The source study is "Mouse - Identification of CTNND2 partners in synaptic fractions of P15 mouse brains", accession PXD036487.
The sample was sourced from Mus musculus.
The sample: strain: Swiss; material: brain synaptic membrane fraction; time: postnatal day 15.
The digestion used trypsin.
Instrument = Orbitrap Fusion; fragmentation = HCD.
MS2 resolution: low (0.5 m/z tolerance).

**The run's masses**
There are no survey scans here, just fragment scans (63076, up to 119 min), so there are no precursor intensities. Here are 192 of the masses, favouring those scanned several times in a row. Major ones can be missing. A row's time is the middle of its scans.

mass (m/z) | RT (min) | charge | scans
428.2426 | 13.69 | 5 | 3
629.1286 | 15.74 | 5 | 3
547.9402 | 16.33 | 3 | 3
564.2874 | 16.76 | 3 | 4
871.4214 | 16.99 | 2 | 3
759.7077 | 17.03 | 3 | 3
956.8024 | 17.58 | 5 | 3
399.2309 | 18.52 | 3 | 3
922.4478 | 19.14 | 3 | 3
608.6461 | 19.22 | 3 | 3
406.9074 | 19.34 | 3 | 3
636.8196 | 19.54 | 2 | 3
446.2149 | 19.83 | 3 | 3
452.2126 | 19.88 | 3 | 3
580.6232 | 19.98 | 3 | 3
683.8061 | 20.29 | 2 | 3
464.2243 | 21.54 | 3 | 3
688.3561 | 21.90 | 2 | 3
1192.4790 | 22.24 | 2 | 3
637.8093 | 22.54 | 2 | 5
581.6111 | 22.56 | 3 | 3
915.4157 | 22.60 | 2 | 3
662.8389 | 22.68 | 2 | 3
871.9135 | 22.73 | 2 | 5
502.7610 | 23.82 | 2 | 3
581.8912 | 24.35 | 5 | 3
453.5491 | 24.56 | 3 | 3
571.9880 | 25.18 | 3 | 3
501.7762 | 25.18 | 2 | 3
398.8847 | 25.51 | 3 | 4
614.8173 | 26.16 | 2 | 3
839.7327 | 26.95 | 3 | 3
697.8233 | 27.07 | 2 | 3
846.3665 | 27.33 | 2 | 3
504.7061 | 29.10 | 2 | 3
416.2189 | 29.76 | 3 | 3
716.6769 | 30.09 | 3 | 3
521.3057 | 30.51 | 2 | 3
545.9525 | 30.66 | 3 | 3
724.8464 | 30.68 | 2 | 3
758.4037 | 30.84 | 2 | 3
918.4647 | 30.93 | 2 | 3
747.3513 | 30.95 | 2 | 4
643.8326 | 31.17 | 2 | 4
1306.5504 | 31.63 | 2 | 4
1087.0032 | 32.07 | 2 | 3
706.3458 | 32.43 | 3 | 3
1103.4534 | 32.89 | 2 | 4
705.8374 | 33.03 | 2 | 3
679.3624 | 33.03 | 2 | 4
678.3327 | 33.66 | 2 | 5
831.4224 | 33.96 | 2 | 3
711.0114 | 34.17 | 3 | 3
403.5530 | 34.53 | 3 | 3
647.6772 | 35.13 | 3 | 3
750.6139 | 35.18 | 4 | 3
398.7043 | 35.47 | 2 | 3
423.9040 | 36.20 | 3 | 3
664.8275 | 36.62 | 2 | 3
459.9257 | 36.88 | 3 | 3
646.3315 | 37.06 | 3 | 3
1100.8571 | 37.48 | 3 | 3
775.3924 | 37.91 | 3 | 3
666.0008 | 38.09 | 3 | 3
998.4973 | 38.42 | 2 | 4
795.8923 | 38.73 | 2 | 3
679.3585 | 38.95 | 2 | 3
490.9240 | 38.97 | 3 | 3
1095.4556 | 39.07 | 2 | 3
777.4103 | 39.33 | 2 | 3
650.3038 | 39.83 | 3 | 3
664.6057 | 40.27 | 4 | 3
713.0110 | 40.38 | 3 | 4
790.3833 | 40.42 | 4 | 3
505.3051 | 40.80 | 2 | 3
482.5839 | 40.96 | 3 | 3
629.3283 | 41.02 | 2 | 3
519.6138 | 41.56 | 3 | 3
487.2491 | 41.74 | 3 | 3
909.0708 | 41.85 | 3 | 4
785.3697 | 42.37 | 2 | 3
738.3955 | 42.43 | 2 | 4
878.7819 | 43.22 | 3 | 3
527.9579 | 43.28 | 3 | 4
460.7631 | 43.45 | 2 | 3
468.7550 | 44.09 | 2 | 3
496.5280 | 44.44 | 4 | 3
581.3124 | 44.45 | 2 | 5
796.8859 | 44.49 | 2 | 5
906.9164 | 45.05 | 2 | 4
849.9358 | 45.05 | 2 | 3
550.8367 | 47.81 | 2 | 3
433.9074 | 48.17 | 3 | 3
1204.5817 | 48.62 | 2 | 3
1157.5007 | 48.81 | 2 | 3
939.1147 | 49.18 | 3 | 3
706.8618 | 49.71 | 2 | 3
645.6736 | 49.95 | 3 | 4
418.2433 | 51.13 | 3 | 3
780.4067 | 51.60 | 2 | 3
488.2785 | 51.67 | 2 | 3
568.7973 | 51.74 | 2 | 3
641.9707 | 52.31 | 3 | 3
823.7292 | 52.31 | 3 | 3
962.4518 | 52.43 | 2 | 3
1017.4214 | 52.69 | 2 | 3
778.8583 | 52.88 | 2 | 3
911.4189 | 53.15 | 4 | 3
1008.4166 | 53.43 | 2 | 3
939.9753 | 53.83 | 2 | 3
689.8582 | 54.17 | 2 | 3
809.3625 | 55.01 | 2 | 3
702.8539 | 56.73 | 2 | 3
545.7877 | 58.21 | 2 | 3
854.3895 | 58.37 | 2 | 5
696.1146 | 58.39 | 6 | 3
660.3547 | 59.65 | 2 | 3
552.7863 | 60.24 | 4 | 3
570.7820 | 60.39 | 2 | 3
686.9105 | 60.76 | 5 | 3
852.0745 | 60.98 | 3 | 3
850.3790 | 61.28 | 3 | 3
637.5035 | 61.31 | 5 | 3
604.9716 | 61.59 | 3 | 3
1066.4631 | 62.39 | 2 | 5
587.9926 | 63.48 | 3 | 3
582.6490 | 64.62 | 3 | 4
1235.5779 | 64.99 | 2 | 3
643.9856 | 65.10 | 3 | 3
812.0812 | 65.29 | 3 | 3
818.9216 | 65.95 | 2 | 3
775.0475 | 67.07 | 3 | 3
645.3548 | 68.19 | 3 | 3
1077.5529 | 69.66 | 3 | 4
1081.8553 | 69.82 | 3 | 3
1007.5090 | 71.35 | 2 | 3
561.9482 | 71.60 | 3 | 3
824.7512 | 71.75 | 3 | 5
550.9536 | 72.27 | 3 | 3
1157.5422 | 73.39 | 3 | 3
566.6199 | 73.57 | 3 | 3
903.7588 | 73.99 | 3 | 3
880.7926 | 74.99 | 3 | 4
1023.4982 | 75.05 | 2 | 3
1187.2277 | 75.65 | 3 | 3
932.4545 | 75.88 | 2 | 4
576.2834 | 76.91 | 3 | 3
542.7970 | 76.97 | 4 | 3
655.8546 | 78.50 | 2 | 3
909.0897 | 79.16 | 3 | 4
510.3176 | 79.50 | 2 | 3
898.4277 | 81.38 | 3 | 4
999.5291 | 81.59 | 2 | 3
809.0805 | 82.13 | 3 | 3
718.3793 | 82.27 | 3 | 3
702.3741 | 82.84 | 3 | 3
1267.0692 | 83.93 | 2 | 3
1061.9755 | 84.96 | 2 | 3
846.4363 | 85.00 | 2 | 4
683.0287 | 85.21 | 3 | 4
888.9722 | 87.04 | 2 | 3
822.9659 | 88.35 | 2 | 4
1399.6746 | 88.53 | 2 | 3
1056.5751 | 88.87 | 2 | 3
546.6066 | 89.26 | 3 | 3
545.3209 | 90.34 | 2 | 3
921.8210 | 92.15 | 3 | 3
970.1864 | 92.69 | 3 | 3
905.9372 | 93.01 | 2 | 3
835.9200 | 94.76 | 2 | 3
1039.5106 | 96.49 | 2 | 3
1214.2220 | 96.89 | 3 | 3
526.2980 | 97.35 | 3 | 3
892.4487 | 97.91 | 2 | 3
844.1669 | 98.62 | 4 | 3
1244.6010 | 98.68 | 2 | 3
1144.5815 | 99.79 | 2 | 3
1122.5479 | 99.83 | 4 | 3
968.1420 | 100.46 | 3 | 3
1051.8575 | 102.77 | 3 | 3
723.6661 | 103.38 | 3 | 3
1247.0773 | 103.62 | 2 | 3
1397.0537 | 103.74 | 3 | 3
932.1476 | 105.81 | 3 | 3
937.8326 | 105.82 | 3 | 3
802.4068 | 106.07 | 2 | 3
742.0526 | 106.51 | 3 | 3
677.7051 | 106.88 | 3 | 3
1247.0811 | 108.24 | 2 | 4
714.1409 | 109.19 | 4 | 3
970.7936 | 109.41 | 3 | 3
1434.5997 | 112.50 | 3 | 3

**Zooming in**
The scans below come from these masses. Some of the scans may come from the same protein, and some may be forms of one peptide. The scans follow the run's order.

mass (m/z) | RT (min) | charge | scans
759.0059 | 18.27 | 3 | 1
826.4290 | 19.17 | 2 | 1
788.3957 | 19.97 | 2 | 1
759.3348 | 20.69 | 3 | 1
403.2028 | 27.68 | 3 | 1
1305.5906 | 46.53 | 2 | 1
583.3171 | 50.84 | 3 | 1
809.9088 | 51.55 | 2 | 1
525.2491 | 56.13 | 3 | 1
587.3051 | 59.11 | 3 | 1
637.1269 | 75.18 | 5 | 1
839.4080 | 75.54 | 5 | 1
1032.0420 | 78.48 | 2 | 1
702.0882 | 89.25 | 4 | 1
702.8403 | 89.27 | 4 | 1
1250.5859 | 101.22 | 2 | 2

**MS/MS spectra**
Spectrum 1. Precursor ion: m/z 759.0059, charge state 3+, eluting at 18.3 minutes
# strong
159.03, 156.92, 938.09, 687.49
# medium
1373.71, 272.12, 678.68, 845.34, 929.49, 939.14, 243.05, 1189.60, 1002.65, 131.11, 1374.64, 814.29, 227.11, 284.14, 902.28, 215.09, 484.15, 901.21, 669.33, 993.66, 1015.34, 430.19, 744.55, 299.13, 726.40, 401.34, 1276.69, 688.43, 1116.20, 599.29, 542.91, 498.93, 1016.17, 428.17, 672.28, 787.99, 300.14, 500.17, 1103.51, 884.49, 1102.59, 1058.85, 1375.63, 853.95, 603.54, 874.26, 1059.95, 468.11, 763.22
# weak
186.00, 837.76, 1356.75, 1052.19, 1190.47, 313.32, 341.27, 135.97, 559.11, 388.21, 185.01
Annotated peaks:
131.11	a2
159.03	b2
272.12	b3
284.14	y2
401.34	b4
430.19	a5
484.15	y4
599.29	y5
687.49	y13^2
744.55	y14^2
787.99	y15^2
814.29	y7
845.34	y16^2
874.26	a9
901.21	y8
902.28	b9
938.09	y18^2
1002.65	y19^2
1015.34	y9
1016.17	y9 iso1
1058.85	y20^2
1102.59	y10
1189.60	y11
1190.47	y11 iso1
1276.69	y12
1373.71	y13
Assignment: SALEGQDSNPSSSNSSQDSLHK 99%

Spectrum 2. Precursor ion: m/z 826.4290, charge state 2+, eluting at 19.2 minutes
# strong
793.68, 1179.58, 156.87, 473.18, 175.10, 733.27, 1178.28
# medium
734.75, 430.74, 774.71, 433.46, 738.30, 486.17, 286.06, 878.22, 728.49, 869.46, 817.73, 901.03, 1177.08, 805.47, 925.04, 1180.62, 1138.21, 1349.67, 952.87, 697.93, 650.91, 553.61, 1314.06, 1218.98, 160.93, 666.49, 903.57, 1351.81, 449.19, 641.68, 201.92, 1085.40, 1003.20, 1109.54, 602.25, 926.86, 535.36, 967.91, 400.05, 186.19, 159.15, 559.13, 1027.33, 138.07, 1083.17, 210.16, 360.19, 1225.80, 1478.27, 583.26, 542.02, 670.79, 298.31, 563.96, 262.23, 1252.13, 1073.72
Annotated peaks:
175.10	y1 or b2
400.05	b4
473.18	y4
817.73	parent-H2O^2
869.46	y8
1179.58	b11
1180.62	b11 iso1
1349.67	b13
Assignment: SSPQIRNPPSDAVQR 90%

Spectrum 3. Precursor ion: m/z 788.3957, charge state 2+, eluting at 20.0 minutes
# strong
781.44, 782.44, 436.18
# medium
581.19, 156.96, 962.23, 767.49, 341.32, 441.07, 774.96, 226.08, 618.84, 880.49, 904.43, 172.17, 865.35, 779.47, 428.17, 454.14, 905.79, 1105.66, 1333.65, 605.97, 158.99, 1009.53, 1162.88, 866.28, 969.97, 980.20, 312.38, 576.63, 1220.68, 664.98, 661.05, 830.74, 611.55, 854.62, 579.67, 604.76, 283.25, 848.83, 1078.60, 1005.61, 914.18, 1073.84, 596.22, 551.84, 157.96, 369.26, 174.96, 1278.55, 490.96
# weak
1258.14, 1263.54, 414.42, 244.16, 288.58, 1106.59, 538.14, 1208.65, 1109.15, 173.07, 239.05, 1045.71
Annotated peaks:
172.17	b2
226.08	b3-NH3
244.16	y2
341.32	y3
428.17	y4
454.14	b7-NH3
779.47	parent-H2O^2
781.44	y7
782.44	y7 iso1
880.49	y8
1105.66	y10
1106.59	y10 iso1
1333.65	y14
Assignment: GNAGGGGPQVPQQSPPK 99%

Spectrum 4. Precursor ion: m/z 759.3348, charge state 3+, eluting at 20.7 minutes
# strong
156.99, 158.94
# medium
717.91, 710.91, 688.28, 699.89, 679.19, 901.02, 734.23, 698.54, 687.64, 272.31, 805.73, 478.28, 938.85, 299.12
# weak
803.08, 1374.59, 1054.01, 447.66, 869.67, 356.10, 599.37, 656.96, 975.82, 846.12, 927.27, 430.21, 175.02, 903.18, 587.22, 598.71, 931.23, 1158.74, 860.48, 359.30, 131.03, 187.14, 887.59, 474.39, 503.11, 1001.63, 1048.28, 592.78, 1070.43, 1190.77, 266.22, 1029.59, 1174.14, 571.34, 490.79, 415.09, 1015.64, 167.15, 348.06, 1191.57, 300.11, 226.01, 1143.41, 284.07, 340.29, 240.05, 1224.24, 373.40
Compared with scan 1, this peptide measures about 0.99 Da heavier. Shared peaks include that scan's b2, b3, y2, y5 and y13^2.
Annotated peaks:
131.03	a2
158.94	b2
266.22	y2-H2O
272.31	b3
284.07	y2
430.21	a5
599.37	y5
687.64	y13^2
846.12	y16^2
901.02	y17-H2O^2
938.85	y18^2
1374.59	y13
Assignment: SALEGQDSNPSSSN(deam)SSQDSLHK 55% or SALEGQDSN(deam)PSSSNSSQDSLHK 10% or SALEGQ(deam)DSNPSSSNSSQDSLHK 5%
The peaks do not settle the modification site.

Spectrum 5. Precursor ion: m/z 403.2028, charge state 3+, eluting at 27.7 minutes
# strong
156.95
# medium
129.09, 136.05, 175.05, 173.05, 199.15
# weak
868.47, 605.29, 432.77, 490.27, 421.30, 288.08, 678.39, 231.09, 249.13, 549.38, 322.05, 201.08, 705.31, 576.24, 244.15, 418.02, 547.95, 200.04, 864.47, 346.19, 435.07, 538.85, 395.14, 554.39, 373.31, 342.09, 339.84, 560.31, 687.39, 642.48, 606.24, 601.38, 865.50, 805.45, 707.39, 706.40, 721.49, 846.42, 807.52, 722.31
Annotated peaks:
156.95	y1-H2O
173.05	b3^2
175.05	y1
339.84	y5^2
421.30	y3
432.77	y7^2
490.27	y8^2
538.85	y9-H2O^2
547.95	y9^2
549.38	y4
678.39	y5
807.52	y6
864.47	y7
865.50	y7 iso1
868.47	b8-H2O
Assignment: LDDGEEKVFR 99%

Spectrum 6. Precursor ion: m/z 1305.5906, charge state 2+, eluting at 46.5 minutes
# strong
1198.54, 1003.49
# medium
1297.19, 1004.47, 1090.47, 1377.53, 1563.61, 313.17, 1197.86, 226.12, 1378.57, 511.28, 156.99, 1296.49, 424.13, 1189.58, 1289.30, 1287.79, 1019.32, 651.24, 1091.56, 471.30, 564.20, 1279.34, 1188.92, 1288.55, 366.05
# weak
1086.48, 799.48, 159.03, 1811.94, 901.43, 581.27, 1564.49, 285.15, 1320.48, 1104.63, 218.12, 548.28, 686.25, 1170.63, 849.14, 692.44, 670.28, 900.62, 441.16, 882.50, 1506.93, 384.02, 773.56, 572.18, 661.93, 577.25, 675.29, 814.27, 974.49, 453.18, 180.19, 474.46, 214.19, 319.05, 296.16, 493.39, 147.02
Annotated peaks:
147.02	y1
218.12	y2
285.15	a3
296.16	b3-NH3
313.17	b3
424.13	b4-NH3
441.16	b4
511.28	b5-NH3
577.25	y5
581.27	b6-H2O
686.25	b7
799.48	b8
882.50	b9-H2O
900.62	b9
1003.49	y10
1004.47	y10 iso1
1086.48	b11-H2O
1090.47	y11
1091.56	y11 iso1
1104.63	b11
1198.54	y24^2
1296.49	parent-H2O^2
1320.48	y13
1377.53	y14
1378.57	y14 iso1
1563.61	y16
1564.49	y16 iso1
1811.94	y18
Assignment: QSPQSASLTFGEGTESPGGQSCQQAK 99%

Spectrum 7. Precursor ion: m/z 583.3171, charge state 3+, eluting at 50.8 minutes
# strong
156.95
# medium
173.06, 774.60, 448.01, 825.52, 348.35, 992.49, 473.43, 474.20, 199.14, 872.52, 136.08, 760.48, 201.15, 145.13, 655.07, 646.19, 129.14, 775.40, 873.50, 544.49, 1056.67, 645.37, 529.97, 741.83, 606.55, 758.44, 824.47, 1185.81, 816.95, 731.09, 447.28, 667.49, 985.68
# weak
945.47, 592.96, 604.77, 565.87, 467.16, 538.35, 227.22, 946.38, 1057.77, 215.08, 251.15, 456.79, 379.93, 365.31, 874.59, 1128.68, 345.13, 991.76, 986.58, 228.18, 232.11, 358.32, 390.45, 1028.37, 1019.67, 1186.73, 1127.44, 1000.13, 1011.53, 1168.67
Annotated peaks:
129.14	y1-H2O
173.06	a2
201.15	b2
345.13	b4
379.93	y6^2
645.37	y5
731.09	y13^2
758.44	y6
774.60	y14^2
872.52	y7
985.68	y8
986.58	y8 iso1
1056.67	y9
1057.77	y9 iso1
1168.67	y10-NH3
1185.81	y10
1186.73	y10 iso1
Assignment: VTSGSMEALNLTQLRK 99%

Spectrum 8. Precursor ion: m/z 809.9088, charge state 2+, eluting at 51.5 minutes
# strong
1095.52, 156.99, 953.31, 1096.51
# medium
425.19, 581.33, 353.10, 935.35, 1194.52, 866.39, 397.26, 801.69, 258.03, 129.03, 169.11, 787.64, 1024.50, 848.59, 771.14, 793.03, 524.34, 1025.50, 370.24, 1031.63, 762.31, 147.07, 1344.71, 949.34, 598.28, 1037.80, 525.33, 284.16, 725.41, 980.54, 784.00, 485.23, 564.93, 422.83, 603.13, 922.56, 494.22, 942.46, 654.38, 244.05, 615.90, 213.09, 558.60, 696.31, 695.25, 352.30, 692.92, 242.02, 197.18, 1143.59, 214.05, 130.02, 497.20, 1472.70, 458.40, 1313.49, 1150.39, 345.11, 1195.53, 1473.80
Annotated peaks:
129.03	y1-H2O
147.07	y1
284.16	a3
397.26	a4
425.19	b4
524.34	b5
654.38	y12^2
725.41	a8
762.31	y6-NH3
866.39	y7
953.31	y8
1024.50	y9
1095.52	y10
1096.51	y10 iso1
1194.52	y11
1472.70	b14
1473.80	b14 iso1
Assignment: (pyro)-QSIIVAASSRSEMEK 99%

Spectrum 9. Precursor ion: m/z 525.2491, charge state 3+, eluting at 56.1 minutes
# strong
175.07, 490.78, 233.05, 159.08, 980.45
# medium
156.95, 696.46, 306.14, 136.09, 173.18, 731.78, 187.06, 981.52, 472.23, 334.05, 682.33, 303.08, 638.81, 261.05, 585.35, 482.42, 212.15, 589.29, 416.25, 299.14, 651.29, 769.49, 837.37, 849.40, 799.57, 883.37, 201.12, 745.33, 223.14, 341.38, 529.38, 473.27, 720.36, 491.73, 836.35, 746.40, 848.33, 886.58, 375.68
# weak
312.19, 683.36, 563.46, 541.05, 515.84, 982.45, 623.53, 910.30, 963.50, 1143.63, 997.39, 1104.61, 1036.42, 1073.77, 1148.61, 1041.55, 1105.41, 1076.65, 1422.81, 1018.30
Annotated peaks:
136.09	imm(Y)
156.95	y2^2 or y1-H2O
159.08	imm(W)
175.07	y1
306.14	a2
312.19	y2
334.05	b2
490.78	y8^2
563.46	y9-H2O^2
585.35	y4
682.33	y5
683.36	y5 iso1
769.49	y6
883.37	y7
963.50	y8-NH3
980.45	y8
981.52	y8 iso1
1143.63	y9
Assignment: FWPYPNSPSWHR 99%

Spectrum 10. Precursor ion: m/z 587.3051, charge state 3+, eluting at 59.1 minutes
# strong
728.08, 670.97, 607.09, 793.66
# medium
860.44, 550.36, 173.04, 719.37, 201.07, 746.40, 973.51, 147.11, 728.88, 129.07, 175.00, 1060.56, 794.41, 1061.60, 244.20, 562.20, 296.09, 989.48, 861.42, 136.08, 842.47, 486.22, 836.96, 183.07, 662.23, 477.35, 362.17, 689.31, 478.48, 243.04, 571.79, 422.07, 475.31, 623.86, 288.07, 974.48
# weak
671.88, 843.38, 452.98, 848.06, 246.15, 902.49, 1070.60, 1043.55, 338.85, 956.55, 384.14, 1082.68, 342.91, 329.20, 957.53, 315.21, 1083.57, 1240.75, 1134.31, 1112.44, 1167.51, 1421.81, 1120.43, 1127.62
Annotated peaks:
147.11	a2
175.00	b2 or y1
288.07	b3-H2O
329.20	y5^2
486.22	y7^2
550.36	y8^2
607.09	y9^2
670.97	y10^2
728.08	y11^2
793.66	y12^2 or b13^2
836.96	y13^2
1082.68	y8-NH3
1083.57	y8-NH3 iso1
Assignment: SSMNQLQQWVNLRR 99%

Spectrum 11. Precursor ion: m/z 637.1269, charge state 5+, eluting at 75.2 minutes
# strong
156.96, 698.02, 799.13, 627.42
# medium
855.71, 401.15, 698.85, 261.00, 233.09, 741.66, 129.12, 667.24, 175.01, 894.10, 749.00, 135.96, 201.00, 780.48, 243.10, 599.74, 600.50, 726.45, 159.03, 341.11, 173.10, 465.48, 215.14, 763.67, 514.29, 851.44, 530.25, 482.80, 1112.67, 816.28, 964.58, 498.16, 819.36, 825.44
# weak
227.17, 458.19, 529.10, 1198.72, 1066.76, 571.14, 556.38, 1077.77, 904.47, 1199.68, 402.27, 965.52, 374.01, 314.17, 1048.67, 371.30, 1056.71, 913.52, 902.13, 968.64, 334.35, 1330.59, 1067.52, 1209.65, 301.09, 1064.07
Annotated peaks:
135.96	imm(Y)
156.96	y1-H2O
175.01	y1
233.09	a2
243.10	b2-H2O
261.00	b2
314.17	y5^2
374.01	b3
401.15	y3
402.27	y3 iso1
514.29	y4
627.42	y5
726.45	y6
749.00	y13^2
894.10	y23^3
913.52	y16^2
964.58	b16^2
1048.67	y9-H2O
1066.76	y9
1077.77	y19^2
Assignment: MELEPQHYDVDISKELSTPDKVLIPER 99%

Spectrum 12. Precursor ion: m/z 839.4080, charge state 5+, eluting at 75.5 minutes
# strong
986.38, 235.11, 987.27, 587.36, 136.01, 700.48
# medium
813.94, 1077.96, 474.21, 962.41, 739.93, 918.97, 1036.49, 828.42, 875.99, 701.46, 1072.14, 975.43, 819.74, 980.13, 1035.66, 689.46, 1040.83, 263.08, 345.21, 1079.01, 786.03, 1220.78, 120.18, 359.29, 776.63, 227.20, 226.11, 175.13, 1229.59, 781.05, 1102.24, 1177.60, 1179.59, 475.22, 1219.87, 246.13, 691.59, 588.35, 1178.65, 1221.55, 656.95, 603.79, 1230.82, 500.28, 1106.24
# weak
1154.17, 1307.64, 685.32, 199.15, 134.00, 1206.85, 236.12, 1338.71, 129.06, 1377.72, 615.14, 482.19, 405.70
Annotated peaks:
136.01	imm(Y)
175.13	y1
235.11	a2
246.13	y2
263.08	b2
345.21	y3
474.21	y4
475.22	y4 iso1
587.36	y5
588.35	y5 iso1
689.46	y12^2 or y19-H2O^3
700.48	y6
701.46	y6 iso1
828.42	y7
975.43	y8
1177.60	y10
1178.65	y10 iso1
1179.59	y21^2
1377.72	y12
Assignment: YVPQQDALEDRIMEFHHSHVGQTPAESDFQLLEVAR 90%

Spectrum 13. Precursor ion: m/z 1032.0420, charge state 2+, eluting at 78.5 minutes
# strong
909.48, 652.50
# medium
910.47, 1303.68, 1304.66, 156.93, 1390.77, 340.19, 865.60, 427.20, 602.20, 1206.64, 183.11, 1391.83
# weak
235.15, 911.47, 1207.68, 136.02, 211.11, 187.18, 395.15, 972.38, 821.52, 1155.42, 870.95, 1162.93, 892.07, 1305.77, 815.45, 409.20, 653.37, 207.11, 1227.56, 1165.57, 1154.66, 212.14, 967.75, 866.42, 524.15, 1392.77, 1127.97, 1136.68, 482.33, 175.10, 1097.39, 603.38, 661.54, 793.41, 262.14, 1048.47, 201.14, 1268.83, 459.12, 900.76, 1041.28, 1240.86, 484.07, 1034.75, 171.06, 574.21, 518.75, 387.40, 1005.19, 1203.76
Annotated peaks:
136.02	imm(Y)
175.10	y1
207.11	a2
235.15	b2
262.14	y2
602.20	y5
603.38	y5 iso1
652.50	y12^2
865.60	y16^2
909.48	y8
910.47	y8 iso1
1136.68	b11-H2O
1154.66	b11
1206.64	y11
1207.68	y11 iso1
1303.68	y12
1304.66	y12 iso1
1390.77	y13
1391.83	y13 iso1
Assignment: AYVPLESPPTVPPLPNESR 99%

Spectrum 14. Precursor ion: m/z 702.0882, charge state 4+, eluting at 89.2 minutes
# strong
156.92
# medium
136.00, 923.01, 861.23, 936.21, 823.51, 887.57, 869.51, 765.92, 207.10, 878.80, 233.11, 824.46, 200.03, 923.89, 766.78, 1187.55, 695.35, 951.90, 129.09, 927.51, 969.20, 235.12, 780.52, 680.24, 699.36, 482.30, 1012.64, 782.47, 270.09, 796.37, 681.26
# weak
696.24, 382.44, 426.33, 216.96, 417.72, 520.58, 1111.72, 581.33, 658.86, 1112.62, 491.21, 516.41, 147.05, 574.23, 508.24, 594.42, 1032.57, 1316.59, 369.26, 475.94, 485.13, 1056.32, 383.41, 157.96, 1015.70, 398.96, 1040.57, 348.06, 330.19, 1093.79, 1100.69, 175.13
Annotated peaks:
129.09	y1-H2O
136.00	imm(Y)
147.05	y1
233.11	y2-NH3
270.09	b2
398.96	y7^2
482.30	b4
581.33	b5
594.42	y10^2
658.86	y11^2
695.35	b6
765.92	y13^2
782.47	b7
796.37	y7
823.51	y14^2
869.51	b8
887.57	y15^2
927.51	y8
969.20	y16^2
1012.64	y17^2
1032.57	b9
1040.57	y9
1056.32	y18^2
1187.55	y10
1316.59	y11
Assignment: LRPDVNSSYQDTLEFLMAGRDFCK 99%

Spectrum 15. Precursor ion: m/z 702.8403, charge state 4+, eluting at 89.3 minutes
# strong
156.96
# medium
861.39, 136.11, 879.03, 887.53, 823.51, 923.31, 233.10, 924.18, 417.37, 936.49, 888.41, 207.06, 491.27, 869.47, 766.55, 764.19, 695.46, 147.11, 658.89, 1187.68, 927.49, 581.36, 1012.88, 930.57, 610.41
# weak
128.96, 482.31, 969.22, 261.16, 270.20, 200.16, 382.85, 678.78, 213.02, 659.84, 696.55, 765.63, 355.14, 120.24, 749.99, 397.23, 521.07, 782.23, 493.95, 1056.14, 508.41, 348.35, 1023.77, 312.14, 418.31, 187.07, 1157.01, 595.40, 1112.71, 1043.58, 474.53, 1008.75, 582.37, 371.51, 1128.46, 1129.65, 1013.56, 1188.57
Annotated peaks:
120.24	imm(F)
136.11	imm(Y)
147.11	y1
233.10	y2-NH3
270.20	b2
348.35	b6^2
397.23	y3
482.31	b4
581.36	b5
582.37	b5 iso1
658.89	y11^2
695.46	b6
696.55	b6 iso1
823.51	y14^2
869.47	b8
887.53	y15^2
927.49	y8
969.22	y16^2
1012.88	y17^2
1056.14	y18^2
1187.68	y10
1188.57	y10 iso1
Assignment: LRPDVNSSYQDTLEFLMAGRDFCK as its M+3 isotope 99%

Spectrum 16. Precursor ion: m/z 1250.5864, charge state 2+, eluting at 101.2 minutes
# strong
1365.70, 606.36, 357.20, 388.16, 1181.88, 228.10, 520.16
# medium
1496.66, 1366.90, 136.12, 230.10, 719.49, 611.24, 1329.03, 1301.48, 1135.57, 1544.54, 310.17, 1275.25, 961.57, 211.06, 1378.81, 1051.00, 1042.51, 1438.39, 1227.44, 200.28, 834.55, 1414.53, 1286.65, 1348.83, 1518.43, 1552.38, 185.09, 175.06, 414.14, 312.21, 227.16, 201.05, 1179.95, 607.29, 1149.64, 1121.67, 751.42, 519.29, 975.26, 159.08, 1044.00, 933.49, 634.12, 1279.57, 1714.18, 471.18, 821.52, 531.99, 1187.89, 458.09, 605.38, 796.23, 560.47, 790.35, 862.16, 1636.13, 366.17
Annotated peaks:
136.12	imm(Y)
175.06	y1
200.28	a2
211.06	b2-NH3
228.10	b2
357.20	b3
388.16	y3
519.29	y4
520.16	b4
605.38	a5
606.36	y5
607.29	y5 iso1
719.49	y6
933.49	y8
1135.57	b9
1149.64	y10
1365.70	y12
1366.90	y12 iso1
1438.39	b12
1496.66	y13
Assignment: NLEYLDQQMSESETLISMVNR 99%

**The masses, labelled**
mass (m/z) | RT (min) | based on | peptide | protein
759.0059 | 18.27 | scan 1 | SALEGQDSNPSSSNSSQDSLHK | Ppfia4
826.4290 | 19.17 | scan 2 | SSPQIRNPPSDAVQR | Cask
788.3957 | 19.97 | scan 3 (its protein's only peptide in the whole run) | GNAGGGGPQVPQQSPPK | Fam53c (rests on one peptide)
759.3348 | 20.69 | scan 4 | SALEGQDSNPSSSN(deam)SSQDSLHK (uncertain) | Ppfia4, if the peptide is right
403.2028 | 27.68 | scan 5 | LDDGEEKVFR | Ppfia4
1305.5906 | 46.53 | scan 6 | QSPQSASLTFGEGTESPGGQSCQQAK | Farp1
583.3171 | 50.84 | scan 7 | VTSGSMEALNLTQLRK | Ppfia4
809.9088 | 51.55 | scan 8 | (pyro)-QSIIVAASSRSEMEK | Farp1
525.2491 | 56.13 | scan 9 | FWPYPNSPSWHR | Plekha6
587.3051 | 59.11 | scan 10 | SSMNQLQQWVNLRR | Plekha6
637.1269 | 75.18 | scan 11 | MELEPQHYDVDISKELSTPDKVLIPER | Plekha6
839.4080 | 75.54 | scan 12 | YVPQQDALEDRIMEFHHSHVGQTPAESDFQLLEVAR | Farp1
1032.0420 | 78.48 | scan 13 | AYVPLESPPTVPPLPNESR | Plekha6
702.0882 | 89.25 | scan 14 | LRPDVNSSYQDTLEFLMAGRDFCK | Farp1
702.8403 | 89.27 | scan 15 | LRPDVNSSYQDTLEFLMAGRDFCK as its M+3 isotope | Farp1
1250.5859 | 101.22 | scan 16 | NLEYLDQQMSESETLISMVNR | Plekha6

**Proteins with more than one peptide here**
- Scans 1, 5 and 7: 3 peptides of Liprin-alpha 4 (Ppfia4, B8QI36). These scans cover residues 609-624, 726-747 and 1107-1116 of its 1187 residues. Scan 4 may belong here too.
- Scans 6, 8, 12, 14 and 15: 4 peptides of FERM, ARHGEF and pleckstrin domain-containing protein 1 (Farp1, F8VPU2). These scans cover residues 185-220, 280-303, 388-413 and 835-849 of its 1048 residues.
- Scans 9, 10, 11, 13 and 16: 5 peptides of Pleckstrin homology domain-containing family A member 6 (Plekha6, Q7TQG1). These scans cover residues 313-326, 548-568, 810-840 and 1028-1054 of its 1173 residues.